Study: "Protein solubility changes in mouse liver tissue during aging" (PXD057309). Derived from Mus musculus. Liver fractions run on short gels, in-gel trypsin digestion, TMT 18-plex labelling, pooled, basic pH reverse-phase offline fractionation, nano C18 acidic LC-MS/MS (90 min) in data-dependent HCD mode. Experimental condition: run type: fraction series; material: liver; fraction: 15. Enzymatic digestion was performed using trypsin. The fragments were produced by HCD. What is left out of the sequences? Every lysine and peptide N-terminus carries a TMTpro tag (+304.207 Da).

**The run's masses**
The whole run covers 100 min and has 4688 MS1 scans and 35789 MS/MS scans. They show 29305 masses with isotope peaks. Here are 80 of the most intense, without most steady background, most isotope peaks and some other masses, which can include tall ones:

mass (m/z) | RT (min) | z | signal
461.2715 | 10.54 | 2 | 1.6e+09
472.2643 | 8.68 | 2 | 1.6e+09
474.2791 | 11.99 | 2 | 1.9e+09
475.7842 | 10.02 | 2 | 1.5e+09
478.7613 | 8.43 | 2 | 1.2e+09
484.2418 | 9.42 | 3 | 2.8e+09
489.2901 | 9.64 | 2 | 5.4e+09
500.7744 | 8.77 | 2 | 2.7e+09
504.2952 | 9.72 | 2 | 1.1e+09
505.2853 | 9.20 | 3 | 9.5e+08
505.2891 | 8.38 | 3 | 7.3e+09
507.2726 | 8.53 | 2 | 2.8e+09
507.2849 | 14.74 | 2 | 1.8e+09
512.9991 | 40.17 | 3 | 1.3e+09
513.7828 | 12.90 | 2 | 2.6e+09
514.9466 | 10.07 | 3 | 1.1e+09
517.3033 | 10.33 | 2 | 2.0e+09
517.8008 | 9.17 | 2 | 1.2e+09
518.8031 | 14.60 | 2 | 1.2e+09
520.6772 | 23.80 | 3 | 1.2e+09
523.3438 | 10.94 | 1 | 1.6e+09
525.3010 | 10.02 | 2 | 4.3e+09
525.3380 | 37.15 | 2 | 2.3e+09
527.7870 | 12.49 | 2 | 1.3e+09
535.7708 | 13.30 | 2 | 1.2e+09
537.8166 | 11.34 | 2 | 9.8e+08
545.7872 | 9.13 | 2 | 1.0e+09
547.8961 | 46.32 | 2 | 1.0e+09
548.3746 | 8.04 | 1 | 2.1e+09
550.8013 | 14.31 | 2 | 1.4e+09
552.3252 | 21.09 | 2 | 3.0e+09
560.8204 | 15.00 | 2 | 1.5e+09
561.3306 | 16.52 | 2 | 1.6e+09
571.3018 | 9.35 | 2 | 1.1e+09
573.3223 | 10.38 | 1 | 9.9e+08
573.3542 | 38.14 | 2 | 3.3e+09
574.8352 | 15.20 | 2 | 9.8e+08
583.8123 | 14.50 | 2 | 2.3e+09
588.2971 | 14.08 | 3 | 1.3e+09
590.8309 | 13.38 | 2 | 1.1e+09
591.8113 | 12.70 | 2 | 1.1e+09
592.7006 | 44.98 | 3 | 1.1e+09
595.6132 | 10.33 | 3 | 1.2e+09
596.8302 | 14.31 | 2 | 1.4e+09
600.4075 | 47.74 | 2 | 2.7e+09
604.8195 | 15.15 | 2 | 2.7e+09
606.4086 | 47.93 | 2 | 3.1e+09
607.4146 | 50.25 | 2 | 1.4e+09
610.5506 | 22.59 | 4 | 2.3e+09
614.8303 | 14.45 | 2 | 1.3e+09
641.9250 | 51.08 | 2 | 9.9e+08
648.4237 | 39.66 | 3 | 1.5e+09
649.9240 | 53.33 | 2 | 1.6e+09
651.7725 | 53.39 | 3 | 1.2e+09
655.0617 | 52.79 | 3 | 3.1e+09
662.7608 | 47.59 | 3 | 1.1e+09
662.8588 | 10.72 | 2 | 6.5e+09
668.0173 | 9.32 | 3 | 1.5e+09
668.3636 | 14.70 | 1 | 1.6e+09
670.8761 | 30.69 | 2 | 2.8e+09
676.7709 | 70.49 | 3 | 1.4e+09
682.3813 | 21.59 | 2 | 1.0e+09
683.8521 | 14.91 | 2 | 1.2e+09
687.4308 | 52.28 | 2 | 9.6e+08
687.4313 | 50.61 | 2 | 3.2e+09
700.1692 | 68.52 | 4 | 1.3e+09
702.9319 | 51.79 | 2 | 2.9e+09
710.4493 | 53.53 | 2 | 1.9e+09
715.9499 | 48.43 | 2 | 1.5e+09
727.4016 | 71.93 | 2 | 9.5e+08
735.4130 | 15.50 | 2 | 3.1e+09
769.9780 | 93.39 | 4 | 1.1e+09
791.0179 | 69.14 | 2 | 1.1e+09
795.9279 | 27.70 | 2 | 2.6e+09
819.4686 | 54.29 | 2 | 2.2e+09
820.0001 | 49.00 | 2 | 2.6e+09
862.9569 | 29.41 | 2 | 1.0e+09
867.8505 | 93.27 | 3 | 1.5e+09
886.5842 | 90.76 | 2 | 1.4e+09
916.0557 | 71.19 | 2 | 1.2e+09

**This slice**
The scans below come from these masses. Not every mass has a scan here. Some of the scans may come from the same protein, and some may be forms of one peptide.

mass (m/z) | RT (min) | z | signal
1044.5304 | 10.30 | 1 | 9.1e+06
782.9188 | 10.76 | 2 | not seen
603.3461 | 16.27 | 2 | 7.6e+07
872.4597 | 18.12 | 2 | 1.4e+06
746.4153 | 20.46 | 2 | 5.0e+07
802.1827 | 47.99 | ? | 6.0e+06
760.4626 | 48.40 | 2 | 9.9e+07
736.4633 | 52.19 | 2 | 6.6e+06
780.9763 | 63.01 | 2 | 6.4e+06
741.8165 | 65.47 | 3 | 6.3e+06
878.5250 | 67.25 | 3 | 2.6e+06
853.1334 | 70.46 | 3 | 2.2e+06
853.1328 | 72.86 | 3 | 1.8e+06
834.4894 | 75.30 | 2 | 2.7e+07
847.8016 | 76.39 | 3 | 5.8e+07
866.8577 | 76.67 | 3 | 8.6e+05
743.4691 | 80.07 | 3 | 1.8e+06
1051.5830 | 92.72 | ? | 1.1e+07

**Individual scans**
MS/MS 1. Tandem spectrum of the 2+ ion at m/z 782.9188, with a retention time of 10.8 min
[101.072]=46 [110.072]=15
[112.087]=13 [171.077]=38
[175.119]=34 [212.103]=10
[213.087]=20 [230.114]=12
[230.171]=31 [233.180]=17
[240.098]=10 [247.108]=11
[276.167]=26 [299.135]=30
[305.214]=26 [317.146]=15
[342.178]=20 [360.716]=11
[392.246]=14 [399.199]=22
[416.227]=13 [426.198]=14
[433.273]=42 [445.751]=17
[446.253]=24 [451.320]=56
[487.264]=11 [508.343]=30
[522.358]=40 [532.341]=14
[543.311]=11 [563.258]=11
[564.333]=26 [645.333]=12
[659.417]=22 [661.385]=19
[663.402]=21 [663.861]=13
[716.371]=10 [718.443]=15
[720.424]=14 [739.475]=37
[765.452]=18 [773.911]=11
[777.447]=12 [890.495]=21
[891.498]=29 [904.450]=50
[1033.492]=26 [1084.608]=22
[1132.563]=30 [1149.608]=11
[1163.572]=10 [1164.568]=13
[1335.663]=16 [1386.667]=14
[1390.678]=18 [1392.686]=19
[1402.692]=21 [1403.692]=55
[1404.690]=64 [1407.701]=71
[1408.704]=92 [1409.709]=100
Leading candidate: QVESTASAAGPSR (confidence 0.99)
Fragment assignments: y1 175.119 | y4 416.227 | y5 487.264 | y7 645.333 | y8 716.371 | y10 904.450 | y11 1033.492 | y12 1132.563 | b1 433.273 | b2 532.341 | b3 661.385 | b9 1149.608 | y3-NH3 342.178 | y4-NH3 399.199 | prec-H2O^2 773.911 | int(ASA-H2O) 212.103 | int(ASA) 230.114 | immonium Q 101.072 | immonium R-NH3 112.087 | whole tag 305.214

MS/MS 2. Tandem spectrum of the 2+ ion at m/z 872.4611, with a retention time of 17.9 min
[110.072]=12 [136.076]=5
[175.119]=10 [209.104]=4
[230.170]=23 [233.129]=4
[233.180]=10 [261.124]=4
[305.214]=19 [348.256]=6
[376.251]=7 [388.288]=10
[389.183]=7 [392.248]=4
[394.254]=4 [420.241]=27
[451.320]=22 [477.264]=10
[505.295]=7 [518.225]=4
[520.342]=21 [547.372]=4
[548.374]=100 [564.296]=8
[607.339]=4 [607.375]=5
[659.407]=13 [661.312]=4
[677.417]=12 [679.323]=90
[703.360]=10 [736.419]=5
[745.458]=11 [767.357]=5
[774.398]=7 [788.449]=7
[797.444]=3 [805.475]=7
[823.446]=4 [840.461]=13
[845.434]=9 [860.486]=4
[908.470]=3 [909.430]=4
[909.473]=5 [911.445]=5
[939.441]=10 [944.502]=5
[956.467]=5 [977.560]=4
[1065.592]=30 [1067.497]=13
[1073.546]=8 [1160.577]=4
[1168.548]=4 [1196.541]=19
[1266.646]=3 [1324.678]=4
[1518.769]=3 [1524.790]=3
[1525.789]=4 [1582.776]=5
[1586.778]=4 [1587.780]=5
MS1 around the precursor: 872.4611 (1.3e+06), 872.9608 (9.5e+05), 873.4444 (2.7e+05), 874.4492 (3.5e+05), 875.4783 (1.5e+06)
Leading candidate: DGSDPYQEPK (confidence 0.99)
Fragment assignments: y1 451.320 | y2 548.374 | y3 677.417 | y4 805.475 | y6 1065.592 | y9 1324.678 | b1 420.241 | b2 477.264 | b3 564.296 | b4 679.323 | b6 939.441 | b7 1067.497 | b8 1196.541 | y3-H2O 659.407 | y4-NH3 788.449 | b4-H2O 661.312 | a1 392.248 | a6 911.445 | a8 1168.548 | int(PY-CO) 233.129 | int(PY) 261.124 | int(PYQ) 389.183 | int(PYQE) 518.225 | immonium Y 136.076 | whole tag 305.214

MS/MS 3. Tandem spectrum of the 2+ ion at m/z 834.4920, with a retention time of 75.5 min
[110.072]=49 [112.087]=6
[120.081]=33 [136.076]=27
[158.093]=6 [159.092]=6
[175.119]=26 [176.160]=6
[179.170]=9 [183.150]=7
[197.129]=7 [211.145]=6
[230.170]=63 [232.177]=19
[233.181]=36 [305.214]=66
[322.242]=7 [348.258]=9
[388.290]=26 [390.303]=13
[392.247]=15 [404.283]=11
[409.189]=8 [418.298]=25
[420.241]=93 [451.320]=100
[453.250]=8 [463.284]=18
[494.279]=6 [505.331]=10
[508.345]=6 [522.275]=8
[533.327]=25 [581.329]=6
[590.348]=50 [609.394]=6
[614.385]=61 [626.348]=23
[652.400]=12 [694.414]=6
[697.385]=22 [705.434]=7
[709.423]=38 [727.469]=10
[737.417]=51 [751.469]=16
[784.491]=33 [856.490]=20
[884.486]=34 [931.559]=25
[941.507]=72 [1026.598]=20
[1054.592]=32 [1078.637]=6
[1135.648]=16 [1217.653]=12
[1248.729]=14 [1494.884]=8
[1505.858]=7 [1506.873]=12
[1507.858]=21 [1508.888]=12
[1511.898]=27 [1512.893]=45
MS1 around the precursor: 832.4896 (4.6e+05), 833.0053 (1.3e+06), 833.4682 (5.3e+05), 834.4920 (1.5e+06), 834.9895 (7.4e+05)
Leading candidate: DLGFFGIYK (confidence 0.99)
Fragment assignments: y1 451.320 | y2 614.385 | y3 727.469 | y4 784.491 | y5 931.559 | y6 1078.637 | y7 1135.648 | y8 1248.729 | b1 420.241 | b2 533.327 | b3 590.348 | b4 737.417 | b5 884.486 | b6 941.507 | b7 1054.592 | b8 1217.653 | a1 392.247 | a2 505.331 | a4 709.423 | a5 856.490 | a7 1026.598 | int(GFFG) 409.189 | immonium F 120.081 | immonium Y 136.076 | whole tag 305.214

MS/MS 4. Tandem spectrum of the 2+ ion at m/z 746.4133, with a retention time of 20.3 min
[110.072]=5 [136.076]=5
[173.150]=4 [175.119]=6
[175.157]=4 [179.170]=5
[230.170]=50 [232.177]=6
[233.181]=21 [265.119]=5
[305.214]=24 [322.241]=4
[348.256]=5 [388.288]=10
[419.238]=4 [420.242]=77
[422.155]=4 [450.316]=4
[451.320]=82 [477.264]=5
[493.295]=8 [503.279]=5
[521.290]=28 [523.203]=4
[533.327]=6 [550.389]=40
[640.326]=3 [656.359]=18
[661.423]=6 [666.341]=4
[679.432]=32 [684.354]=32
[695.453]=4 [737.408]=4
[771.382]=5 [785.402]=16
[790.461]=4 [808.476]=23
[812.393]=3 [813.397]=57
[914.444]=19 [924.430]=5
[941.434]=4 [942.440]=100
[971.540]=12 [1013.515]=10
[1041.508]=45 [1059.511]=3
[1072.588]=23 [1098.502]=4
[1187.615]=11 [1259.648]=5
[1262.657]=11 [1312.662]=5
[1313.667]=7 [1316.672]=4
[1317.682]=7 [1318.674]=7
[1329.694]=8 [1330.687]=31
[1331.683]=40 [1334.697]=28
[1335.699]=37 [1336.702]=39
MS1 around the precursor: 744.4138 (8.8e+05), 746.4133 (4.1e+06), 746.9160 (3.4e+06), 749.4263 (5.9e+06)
Leading candidate: DTYEEVK (confidence 0.99)
Fragment assignments: y1 451.320 | y2 550.389 | y3 679.432 | y4 808.476 | y5 971.540 | y6 1072.588 | b1 420.242 | b2 521.290 | b3 684.354 | b4 813.397 | b5 942.440 | b6 1041.508 | y3-H2O 661.423 | y4-H2O 790.461 | y5-H2O^2 477.264 | b2-H2O 503.279 | b3-H2O 666.341 | b5-H2O 924.430 | a2 493.295 | a3 656.359 | a4 785.402 | a5 914.444 | a6 1013.515 | prec-H2O^2 737.408 | int(TY) 265.119 | int(YEE) 422.155 | int(TYEE) 523.203 | immonium Y 136.076 | whole tag 305.214

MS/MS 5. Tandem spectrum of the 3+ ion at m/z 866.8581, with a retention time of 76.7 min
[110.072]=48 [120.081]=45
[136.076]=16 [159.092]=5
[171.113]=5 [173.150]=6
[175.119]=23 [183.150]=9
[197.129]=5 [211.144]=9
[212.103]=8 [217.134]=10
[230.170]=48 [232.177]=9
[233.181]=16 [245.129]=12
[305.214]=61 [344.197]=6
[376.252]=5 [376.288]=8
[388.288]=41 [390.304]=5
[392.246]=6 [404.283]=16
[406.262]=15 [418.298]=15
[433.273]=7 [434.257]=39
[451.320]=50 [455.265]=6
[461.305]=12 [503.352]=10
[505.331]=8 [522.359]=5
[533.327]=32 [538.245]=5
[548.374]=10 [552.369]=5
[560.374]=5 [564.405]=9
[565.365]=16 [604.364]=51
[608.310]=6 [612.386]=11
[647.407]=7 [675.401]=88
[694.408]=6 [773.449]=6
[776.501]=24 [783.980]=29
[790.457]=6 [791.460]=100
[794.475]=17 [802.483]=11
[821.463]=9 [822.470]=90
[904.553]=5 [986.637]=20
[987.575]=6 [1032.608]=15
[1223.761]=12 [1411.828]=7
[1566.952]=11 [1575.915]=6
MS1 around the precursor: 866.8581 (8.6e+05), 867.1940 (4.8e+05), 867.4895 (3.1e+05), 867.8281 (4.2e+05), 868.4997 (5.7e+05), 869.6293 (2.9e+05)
Leading candidate: EVAAFPLPFVKPENK (confidence 0.99)
Fragment assignments: y1 451.320 | y2 565.365 | y3 694.408 | y4 791.460 | y5 1223.761 | y5^2 612.386 | y8 1566.952 | y8^2 783.980 | b1 434.257 | b2 533.327 | b3 604.364 | b4 675.401 | b5 822.470 | b7 1032.608 | b11^2 904.553 | y4-H2O 773.449 | a1 406.262 | a2 505.331 | a4 647.407 | a5 794.475 | int(VA) 171.113 | int(PL-CO) 183.150 | int(PL) 211.144 | int(FP-CO) 217.134 | int(FP) 245.129 | int(PFV) 344.197 | int(FPLP) 455.265 | int(PFVK) 776.501 | int(PLPFVK) 986.637 | immonium F 120.081 | whole tag 305.214

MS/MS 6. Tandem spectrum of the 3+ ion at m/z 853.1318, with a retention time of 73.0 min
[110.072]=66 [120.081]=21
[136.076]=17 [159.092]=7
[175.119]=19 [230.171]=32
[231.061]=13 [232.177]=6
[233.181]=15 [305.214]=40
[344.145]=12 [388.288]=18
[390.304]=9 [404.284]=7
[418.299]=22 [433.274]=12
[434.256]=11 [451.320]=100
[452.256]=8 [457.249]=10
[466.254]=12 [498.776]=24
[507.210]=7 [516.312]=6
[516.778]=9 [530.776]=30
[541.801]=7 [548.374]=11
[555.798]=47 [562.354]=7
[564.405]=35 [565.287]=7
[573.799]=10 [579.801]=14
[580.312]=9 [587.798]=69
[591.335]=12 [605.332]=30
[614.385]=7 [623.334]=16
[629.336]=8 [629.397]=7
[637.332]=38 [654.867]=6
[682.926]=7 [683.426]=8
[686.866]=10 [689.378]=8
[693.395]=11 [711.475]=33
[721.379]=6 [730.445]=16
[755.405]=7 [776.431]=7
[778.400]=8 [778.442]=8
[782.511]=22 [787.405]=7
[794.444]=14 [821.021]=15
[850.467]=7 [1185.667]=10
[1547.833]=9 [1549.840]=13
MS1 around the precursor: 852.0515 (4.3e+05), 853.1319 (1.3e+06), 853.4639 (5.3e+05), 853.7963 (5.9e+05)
Leading candidate: GAM(+15.99)LTHENVVSNMAAFLK (confidence 0.99)
Fragment assignments: y1 451.320 | y2 564.405 | y3 711.475 | y4 782.511 | y8 1185.667 | b2 433.274 | b3 580.312 | b4 693.395 | b5 794.444 | b6^2 466.254 | b7^2 530.776 | b8^2 587.798 | b9^2 637.332 | b10^2 686.866 | b12^2 787.405 | b3-CH4SO 516.312 | b4-CH4SO 629.397 | b5-CH4SO 730.445 | b5-H2O 776.431 | b6-H2O^2 457.249 | b11-H2O^2 721.379 | b12-H2O^2 778.400 | immonium H 110.072 | immonium F 120.081 | whole tag 305.214

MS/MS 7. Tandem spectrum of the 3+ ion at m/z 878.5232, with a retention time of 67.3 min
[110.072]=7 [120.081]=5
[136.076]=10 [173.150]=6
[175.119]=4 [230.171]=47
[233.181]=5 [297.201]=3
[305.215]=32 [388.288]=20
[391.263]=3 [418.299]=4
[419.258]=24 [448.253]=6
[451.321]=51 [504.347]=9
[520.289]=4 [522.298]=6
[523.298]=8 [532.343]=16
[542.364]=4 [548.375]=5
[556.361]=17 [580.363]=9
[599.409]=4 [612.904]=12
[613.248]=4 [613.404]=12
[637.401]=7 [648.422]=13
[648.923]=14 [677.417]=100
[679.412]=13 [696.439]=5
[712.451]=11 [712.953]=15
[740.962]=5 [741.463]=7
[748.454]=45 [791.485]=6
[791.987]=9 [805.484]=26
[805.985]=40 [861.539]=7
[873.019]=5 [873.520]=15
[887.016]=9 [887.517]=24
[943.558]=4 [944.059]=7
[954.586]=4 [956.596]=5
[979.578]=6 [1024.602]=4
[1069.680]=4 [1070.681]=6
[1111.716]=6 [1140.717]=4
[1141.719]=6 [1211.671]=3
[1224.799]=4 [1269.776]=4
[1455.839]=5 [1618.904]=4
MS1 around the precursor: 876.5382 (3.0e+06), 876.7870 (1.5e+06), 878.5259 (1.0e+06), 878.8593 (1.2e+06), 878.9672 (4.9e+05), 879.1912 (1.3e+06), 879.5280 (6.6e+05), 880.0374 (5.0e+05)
Leading candidate: NIFKLAQGEYIAPEK (confidence 0.99)
Fragment assignments: y1 451.321 | y2 580.363 | y3 677.417 | y4 748.454 | y5 861.539 | y6 1024.602 | b1 419.258 | b2 532.343 | b3 679.412 | b4 1111.716 | b4^2 556.361 | b5 1224.799 | b5^2 612.904 | b6^2 648.422 | b7^2 712.451 | b8^2 740.962 | b9^2 805.484 | b10^2 887.016 | b11^2 943.558 | a1 391.263 | a2 504.347 | immonium F 120.081 | immonium Y 136.076 | whole tag 305.215 | b5^2 iso1 613.404 | b6^2 iso1 648.923 | b7^2 iso1 712.953 | b8^2 iso1 741.463 | b9^2 iso1 805.985 | b11^2 iso1 944.059

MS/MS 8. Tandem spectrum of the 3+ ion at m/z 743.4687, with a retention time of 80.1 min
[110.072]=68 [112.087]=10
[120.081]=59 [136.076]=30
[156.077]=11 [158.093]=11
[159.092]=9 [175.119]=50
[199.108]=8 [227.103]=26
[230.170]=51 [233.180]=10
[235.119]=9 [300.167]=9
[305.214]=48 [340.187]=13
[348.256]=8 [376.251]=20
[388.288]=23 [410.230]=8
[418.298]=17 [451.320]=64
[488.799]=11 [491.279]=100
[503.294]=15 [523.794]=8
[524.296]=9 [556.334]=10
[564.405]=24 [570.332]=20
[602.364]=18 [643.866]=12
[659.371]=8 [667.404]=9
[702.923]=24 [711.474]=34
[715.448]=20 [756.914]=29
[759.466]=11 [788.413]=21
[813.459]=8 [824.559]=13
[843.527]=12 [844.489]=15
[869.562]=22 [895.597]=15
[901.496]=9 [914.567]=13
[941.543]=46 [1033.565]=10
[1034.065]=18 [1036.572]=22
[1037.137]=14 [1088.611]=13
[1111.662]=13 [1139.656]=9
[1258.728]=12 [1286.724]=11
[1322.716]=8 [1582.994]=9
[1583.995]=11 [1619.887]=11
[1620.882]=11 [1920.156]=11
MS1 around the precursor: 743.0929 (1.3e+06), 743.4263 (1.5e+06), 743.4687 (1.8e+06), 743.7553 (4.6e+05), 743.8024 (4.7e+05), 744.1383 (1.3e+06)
Leading candidate: ADPAELKAIFLK (confidence 0.99)
Fragment assignments: y1 451.320 | y2 564.405 | y3 711.474 | y4 824.559 | y5 895.597 | y10^2 869.562 | b1 376.251 | b2 491.279 | b4 659.371 | b5 788.413 | b6 901.496 | b7^2 667.404 | b8^2 702.923 | b9^2 759.466 | a1 348.256 | int(PAELK) 843.527 | int(PAELKA) 914.567 | immonium F 120.081 | whole tag 305.214

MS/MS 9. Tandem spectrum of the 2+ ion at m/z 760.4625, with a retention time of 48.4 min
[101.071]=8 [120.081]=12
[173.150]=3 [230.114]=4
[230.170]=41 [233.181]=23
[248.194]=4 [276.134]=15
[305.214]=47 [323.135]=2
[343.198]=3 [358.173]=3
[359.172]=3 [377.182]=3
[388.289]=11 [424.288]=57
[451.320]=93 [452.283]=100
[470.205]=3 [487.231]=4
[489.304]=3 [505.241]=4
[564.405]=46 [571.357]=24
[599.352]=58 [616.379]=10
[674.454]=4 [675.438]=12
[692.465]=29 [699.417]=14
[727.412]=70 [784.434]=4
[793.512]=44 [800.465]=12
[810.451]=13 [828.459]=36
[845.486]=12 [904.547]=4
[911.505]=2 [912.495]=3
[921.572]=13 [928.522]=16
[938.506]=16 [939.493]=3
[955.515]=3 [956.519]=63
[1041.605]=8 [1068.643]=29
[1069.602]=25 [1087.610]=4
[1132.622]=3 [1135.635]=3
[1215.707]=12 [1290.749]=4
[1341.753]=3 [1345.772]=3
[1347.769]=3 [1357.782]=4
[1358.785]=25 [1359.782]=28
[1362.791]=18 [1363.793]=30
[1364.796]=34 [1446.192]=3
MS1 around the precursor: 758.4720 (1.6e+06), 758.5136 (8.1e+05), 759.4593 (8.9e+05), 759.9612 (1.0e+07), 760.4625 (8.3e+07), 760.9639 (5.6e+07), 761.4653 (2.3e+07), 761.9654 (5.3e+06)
Leading candidate: FFQTQIK (confidence 0.99)
Fragment assignments: y1 451.320 | y2 564.405 | y3 692.465 | y4 793.512 | y5 921.572 | y6 1068.643 | b1 452.283 | b2 599.352 | b3 727.412 | b4 828.459 | b5 956.519 | b6 1069.602 | y3-H2O 674.454 | y3-NH3 675.438 | y5-NH3 904.547 | b4-H2O 810.451 | b5-H2O 938.506 | b5-NH3 939.493 | a1 424.288 | a2 571.357 | a3 699.417 | a4 800.465 | a5 928.522 | a6 1041.605 | int(QT) 230.114 | int(FQ) 276.134 | int(TQI) 343.198 | int(QTQ) 358.173 | int(FQT-H2O) 359.172 | int(FQT) 377.182 | int(FQTQ) 505.241 | immonium Q 101.071 | immonium F 120.081 | whole tag 305.214

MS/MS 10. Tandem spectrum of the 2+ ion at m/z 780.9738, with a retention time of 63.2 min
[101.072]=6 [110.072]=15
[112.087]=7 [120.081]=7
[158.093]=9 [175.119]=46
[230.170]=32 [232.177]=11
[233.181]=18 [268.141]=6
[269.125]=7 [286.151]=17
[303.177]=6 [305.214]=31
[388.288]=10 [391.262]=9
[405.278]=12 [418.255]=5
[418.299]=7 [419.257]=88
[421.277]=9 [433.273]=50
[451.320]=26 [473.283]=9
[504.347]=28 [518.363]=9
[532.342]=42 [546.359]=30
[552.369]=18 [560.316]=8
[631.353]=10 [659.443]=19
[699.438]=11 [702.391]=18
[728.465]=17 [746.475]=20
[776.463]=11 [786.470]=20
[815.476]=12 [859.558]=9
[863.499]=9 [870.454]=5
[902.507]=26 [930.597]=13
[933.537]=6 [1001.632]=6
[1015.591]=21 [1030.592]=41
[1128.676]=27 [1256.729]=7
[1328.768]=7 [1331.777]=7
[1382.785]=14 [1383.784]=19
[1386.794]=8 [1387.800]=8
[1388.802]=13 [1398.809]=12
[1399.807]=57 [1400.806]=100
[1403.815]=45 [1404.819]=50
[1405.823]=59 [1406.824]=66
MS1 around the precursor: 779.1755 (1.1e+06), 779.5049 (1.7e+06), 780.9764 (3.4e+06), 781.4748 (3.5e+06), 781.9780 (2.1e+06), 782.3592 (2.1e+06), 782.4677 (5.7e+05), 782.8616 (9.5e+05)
Leading candidate: QLLSLAASGLQR (confidence 0.99)
Fragment assignments: y1 175.119 | y2 303.177 | y4 473.283 | y5 560.316 | y6 631.353 | y7 702.391 | y8 815.476 | y9 902.507 | y10 1015.591 | y11 1128.676 | b1 433.273 | b2 546.359 | b3 659.443 | b4 746.475 | b5 859.558 | b6 930.597 | b7 1001.632 | y1-NH3 158.093 | y2-NH3 286.151 | b4-H2O 728.465 | a1 405.278 | a2 518.363 | immonium Q 101.072 | immonium R-NH3 112.087 | whole tag 305.214
Further peaks fit a co-eluting peptide: NLPFSFTK, charge 2, m/z 781.47; its peaks: y1 451.320 | b2 532.342 | y2 552.369 | y3 699.438 | b4 776.463 | y4 786.470 | b5 863.499 | y5 933.537 | y6 1030.592

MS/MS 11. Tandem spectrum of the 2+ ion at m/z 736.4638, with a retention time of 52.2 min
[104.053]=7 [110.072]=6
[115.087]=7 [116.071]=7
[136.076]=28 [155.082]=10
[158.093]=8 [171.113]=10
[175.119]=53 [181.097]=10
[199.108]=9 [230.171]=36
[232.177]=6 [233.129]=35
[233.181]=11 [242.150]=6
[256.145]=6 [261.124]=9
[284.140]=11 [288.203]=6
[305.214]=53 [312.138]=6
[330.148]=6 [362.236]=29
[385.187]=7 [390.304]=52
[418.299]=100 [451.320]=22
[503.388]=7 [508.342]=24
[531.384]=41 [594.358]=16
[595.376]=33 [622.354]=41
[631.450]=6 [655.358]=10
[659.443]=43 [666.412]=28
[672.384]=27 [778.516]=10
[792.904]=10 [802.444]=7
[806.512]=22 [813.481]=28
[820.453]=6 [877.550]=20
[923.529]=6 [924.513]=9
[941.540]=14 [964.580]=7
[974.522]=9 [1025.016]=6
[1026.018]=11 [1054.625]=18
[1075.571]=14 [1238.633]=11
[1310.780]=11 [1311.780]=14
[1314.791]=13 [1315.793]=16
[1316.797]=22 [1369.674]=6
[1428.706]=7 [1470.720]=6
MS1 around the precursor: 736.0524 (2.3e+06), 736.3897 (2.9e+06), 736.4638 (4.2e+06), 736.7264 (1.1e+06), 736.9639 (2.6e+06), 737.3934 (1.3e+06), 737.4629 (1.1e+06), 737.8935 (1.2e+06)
Leading candidate: IIQFASGK (confidence 0.99)
Fragment assignments: y1 451.320 | y2 508.342 | y3 595.376 | y4 666.412 | y5 813.481 | y6 941.540 | y7 1054.625 | b1 418.299 | b2 531.384 | b3 659.443 | b4 806.512 | b5 877.550 | b6 964.580 | y6-H2O 923.529 | y6-NH3 924.513 | a1 390.304 | a2 503.388 | a3 631.450 | a4 778.516 | int(IQ) 242.150 | whole tag 305.214

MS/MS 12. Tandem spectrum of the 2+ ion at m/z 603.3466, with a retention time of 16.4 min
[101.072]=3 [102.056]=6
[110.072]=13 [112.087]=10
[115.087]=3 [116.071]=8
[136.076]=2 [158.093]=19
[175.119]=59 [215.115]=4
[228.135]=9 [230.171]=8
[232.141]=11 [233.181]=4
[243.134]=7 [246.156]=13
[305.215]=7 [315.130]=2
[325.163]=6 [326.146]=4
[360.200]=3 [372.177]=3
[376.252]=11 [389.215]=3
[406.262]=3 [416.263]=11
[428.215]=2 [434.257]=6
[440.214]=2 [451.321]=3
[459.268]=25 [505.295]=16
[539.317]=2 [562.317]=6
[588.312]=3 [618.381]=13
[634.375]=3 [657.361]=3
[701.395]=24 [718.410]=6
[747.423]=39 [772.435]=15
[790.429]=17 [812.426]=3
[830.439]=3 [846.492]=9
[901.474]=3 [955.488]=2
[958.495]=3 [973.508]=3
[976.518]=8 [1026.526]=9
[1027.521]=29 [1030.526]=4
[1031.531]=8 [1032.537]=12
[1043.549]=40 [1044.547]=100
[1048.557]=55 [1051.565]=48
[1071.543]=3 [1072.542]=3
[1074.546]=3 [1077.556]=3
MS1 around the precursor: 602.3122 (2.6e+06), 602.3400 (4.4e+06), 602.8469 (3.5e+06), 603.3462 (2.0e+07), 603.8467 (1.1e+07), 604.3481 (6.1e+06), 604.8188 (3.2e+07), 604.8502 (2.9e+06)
Leading candidate: AELEVQGR (confidence 0.99)
Fragment assignments: y1 175.119 | y2 232.141 | y3 360.200 | y4 459.268 | y5 588.312 | y6 701.395 | y7 830.439 | b1 376.252 | b2 505.295 | b3 618.381 | b4 747.423 | b5 846.492 | y1-NH3 158.093 | y2-NH3 215.115 | y7-H2O 812.426 | int(ELE) 372.177 | immonium Q 101.072 | immonium E 102.056 | immonium R-NH3 112.087 | whole tag 305.215

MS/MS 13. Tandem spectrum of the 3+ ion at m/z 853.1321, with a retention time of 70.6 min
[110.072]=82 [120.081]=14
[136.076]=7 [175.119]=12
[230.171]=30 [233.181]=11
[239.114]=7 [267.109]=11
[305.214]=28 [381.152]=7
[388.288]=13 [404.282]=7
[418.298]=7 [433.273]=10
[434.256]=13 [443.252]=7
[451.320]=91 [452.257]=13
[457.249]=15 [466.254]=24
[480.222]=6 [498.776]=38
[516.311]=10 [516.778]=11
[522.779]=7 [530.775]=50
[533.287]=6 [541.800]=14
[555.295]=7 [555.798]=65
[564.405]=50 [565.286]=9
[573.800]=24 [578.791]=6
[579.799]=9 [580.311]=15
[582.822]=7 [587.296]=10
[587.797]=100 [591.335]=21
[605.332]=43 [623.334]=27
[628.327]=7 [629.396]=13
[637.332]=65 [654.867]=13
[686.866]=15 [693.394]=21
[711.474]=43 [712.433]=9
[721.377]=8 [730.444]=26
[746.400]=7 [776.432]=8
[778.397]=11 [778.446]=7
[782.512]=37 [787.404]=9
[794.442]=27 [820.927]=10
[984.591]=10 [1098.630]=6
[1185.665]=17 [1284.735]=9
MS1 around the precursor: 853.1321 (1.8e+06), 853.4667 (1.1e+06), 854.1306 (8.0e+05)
Same precursor as scan 6, but 2 min earlier. Recurring here: that scan's b9^2, b10^2, b12^2, y1, y2, y3, y4 and y8.
Leading candidate: GAM(+15.99)LTHENVVSNMAAFLK (confidence 0.99)
Fragment assignments: y1 451.320 | y2 564.405 | y3 711.474 | y4 782.512 | y6 984.591 | y7 1098.630 | y8 1185.665 | y9 1284.735 | b2 433.273 | b3 580.311 | b4 693.394 | b5 794.442 | b6^2 466.254 | b7^2 530.775 | b8^2 587.797 | b9^2 637.332 | b10^2 686.866 | b12^2 787.404 | b3-CH4SO 516.311 | b4-CH4SO 629.396 | b5-CH4SO 730.444 | b5-H2O 776.432 | b6-H2O^2 457.249 | b8-H2O^2 578.791 | b9-H2O^2 628.327 | b11-H2O^2 721.377 | b12-H2O^2 778.397 | int(TH) 239.114 | int(HE) 267.109 | int(HEN) 381.152 | int(HENV) 480.222 | immonium H 110.072 | immonium F 120.081 | whole tag 305.214

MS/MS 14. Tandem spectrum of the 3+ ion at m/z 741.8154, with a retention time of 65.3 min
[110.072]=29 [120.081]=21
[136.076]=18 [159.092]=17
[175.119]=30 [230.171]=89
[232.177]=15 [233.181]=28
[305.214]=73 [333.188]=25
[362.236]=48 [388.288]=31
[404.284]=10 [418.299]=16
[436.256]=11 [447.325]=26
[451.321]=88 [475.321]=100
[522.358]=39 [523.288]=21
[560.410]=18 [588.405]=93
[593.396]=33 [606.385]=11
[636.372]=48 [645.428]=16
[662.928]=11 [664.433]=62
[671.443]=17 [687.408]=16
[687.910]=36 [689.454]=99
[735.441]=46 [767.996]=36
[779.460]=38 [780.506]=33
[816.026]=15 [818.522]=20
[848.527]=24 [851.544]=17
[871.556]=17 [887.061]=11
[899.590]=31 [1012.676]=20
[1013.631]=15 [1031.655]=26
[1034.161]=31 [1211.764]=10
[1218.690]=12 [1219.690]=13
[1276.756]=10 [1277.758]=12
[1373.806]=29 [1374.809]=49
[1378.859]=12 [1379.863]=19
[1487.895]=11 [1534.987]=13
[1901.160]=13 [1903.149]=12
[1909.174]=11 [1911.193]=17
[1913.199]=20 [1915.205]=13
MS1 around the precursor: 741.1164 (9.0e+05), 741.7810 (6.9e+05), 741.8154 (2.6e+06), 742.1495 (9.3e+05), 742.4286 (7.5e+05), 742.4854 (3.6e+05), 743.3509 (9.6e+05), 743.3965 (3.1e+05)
Leading candidate: GLITPIIKDAAAK (confidence 0.99)
Fragment assignments: y1 451.321 | y2 522.358 | y3 593.396 | y4 664.433 | y5 779.460 | y6 1211.764 | y6^2 606.385 | y7^2 662.928 | y9 1534.987 | y9^2 767.996 | y10^2 818.522 | b1 362.236 | b2 475.321 | b3 588.405 | b4 689.454 | b6 899.590 | b7 1012.676 | b9^2 780.506 | b10^2 816.026 | b11^2 851.544 | b12^2 887.061 | b4-H2O 671.443 | a2 447.325 | a3 560.410 | int(PIIKD) 871.556 | whole tag 305.214
Further peaks fit a co-eluting peptide: MSLVLPPTVVKDSAR, charge 3, m/z 741.12; its peaks: y1 175.119 | y3 333.188 | b2 523.288 | b3 636.372 | b4 735.441 | b5 848.527 | y9 1276.756 | y10 1373.806

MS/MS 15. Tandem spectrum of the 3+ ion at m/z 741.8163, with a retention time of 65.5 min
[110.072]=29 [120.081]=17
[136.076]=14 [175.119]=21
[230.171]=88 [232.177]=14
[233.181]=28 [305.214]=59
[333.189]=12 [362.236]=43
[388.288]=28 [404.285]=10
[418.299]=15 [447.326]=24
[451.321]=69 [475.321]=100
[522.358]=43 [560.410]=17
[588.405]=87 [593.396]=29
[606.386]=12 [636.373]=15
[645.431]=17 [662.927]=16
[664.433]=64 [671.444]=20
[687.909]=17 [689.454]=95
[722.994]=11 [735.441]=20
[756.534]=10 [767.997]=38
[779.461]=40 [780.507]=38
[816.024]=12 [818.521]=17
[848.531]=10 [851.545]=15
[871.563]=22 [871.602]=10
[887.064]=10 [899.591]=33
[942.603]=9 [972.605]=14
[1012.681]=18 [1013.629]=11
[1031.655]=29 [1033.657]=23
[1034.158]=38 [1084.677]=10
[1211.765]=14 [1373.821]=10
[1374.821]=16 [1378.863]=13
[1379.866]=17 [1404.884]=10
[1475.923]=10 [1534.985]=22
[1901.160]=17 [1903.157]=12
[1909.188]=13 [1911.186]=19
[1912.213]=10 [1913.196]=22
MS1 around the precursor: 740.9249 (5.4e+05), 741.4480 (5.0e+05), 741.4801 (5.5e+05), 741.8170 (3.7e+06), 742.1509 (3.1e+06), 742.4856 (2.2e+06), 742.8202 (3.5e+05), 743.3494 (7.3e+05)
The same precursor as scan 14 and at about the same time. Recurring here: that scan's y4, y5, y6, y6^2, y7^2, y9, y9^2 and y10^2.
Leading candidate: GLITPIIKDAAAK (confidence 0.99)
Fragment assignments: y1 451.321 | y2 522.358 | y3 593.396 | y4 664.433 | y5 779.461 | y6 1211.765 | y6^2 606.386 | y7^2 662.927 | y9 1534.985 | y9^2 767.997 | y10^2 818.521 | b1 362.236 | b2 475.321 | b3 588.405 | b4 689.454 | b6 899.591 | b7 1012.681 | b8^2 722.994 | b9^2 780.507 | b10^2 816.024 | b11^2 851.545 | b12^2 887.064 | b4-H2O 671.444 | a2 447.326 | a3 560.410 | a6 871.602 | int(PIIK) 756.534 | int(PIIKD) 871.563 | int(PIIKDA) 942.603 | whole tag 305.214

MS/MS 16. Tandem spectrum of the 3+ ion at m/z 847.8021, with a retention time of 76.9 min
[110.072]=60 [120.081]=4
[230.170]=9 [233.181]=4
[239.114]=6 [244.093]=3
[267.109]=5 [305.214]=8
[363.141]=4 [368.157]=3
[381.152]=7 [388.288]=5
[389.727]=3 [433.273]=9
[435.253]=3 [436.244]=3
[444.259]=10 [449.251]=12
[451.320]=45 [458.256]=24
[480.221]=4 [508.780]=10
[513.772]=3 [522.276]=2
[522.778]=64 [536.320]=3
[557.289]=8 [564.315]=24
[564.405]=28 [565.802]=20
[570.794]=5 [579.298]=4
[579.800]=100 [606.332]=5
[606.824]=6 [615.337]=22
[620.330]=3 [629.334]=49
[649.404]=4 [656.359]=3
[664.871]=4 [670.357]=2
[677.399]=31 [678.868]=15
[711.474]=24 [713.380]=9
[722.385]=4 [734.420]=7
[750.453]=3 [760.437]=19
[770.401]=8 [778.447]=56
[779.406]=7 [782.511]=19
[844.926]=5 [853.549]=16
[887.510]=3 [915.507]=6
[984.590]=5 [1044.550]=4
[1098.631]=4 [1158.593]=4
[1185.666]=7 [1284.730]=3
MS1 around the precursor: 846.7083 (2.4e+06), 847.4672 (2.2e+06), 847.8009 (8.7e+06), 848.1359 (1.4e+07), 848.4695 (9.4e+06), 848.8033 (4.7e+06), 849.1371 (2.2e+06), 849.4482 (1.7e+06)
Compared with scan 6, this peptide measures about 15.99 Da lighter. The peaks in common include that scan's b2, y1, y2, y3, y4 and y8. Shifted by that mass, divided by the ion's charge: scan 6's b3 to 564.315, b4 to 677.399, b5 to 778.447, b6^2 to 458.256, b7^2 to 522.778.
Leading candidate: GAMLTHENVVSNMAAFLK (confidence 0.99)
Fragment assignments: y1 451.320 | y2 564.405 | y3 711.474 | y4 782.511 | y5 853.549 | y6 984.590 | y7 1098.631 | y8 1185.666 | y9 1284.730 | b2 433.273 | b3 564.315 | b4 677.399 | b5 778.447 | b6 915.507 | b6^2 458.256 | b7 1044.550 | b7^2 522.778 | b8 1158.593 | b8^2 579.800 | b9^2 629.334 | b10^2 678.868 | b11^2 722.385 | b12^2 779.406 | b13^2 844.926 | b5-H2O 760.437 | b6-H2O^2 449.251 | b7-H2O^2 513.772 | b8-H2O^2 570.794 | b9-H2O^2 620.330 | b10-NH3^2 670.357 | b11-H2O^2 713.380 | b12-H2O^2 770.401 | a3 536.320 | a4 649.404 | a5 750.453 | a6 887.510 | int(TH) 239.114 | int(EN) 244.093 | int(HE) 267.109 | int(HEN-H2O) 363.141 | int(THE) 368.157 | int(HEN) 381.152 | int(HENV) 480.221 | immonium H 110.072 | immonium F 120.081 | whole tag 305.214

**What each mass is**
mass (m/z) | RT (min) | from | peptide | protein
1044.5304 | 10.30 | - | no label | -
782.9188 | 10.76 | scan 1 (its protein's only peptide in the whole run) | QVESTASAAGPSR | Septin9 (rests on one peptide)
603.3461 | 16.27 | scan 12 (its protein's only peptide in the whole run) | AELEVQGR | Trex1 (rests on one peptide)
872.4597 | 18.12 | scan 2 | DGSDPYQEPK | Pcyt2
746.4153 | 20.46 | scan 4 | DTYEEVK | Pcyt2
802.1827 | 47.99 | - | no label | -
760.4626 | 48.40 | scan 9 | FFQTQIK | Acsl5
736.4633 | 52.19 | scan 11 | IIQFASGK | Pcyt2
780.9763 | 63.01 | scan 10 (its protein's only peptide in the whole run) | QLLSLAASGLQR | Nup58 (rests on one peptide)
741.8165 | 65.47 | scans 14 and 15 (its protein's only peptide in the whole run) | GLITPIIKDAAAK | Pdhx (rests on one peptide)
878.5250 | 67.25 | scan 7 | NIFKLAQGEYIAPEK | Acsl5
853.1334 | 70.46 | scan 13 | GAM(+15.99)LTHENVVSNMAAFLK | Acsl5
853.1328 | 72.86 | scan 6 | GAM(+15.99)LTHENVVSNMAAFLK | Acsl5
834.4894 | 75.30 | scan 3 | DLGFFGIYK | Slc25a13
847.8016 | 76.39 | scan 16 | GAMLTHENVVSNMAAFLK | Acsl5
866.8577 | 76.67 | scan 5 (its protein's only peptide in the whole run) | EVAAFPLPFVKPENK | Gldc (rests on one peptide)
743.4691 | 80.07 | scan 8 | ADPAELKAIFLK | Slc25a13
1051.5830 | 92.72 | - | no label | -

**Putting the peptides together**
- Scans 2, 4 and 11: 3 peptides of Ethanolamine-phosphate cytidylyltransferase (Pcyt2, Q922E4). These scans cover residues 124-130, 218-225 and 335-344 of its 404 residues.
- Scans 3 and 8: 2 peptides of Electrogenic aspartate/glutamate antiporter SLC25A13, mitochondrial (Slc25a13, Q9QXX4). These scans cover residues 12-23 and 477-485 of its 676 residues.
- Scans 6, 7, 9, 13 and 16: 3 peptides of Long-chain-fatty-acid--CoA ligase 5 (Acsl5, Q8JZR0). These scans cover residues 270-287, 543-557 and 669-675 of its 683 residues.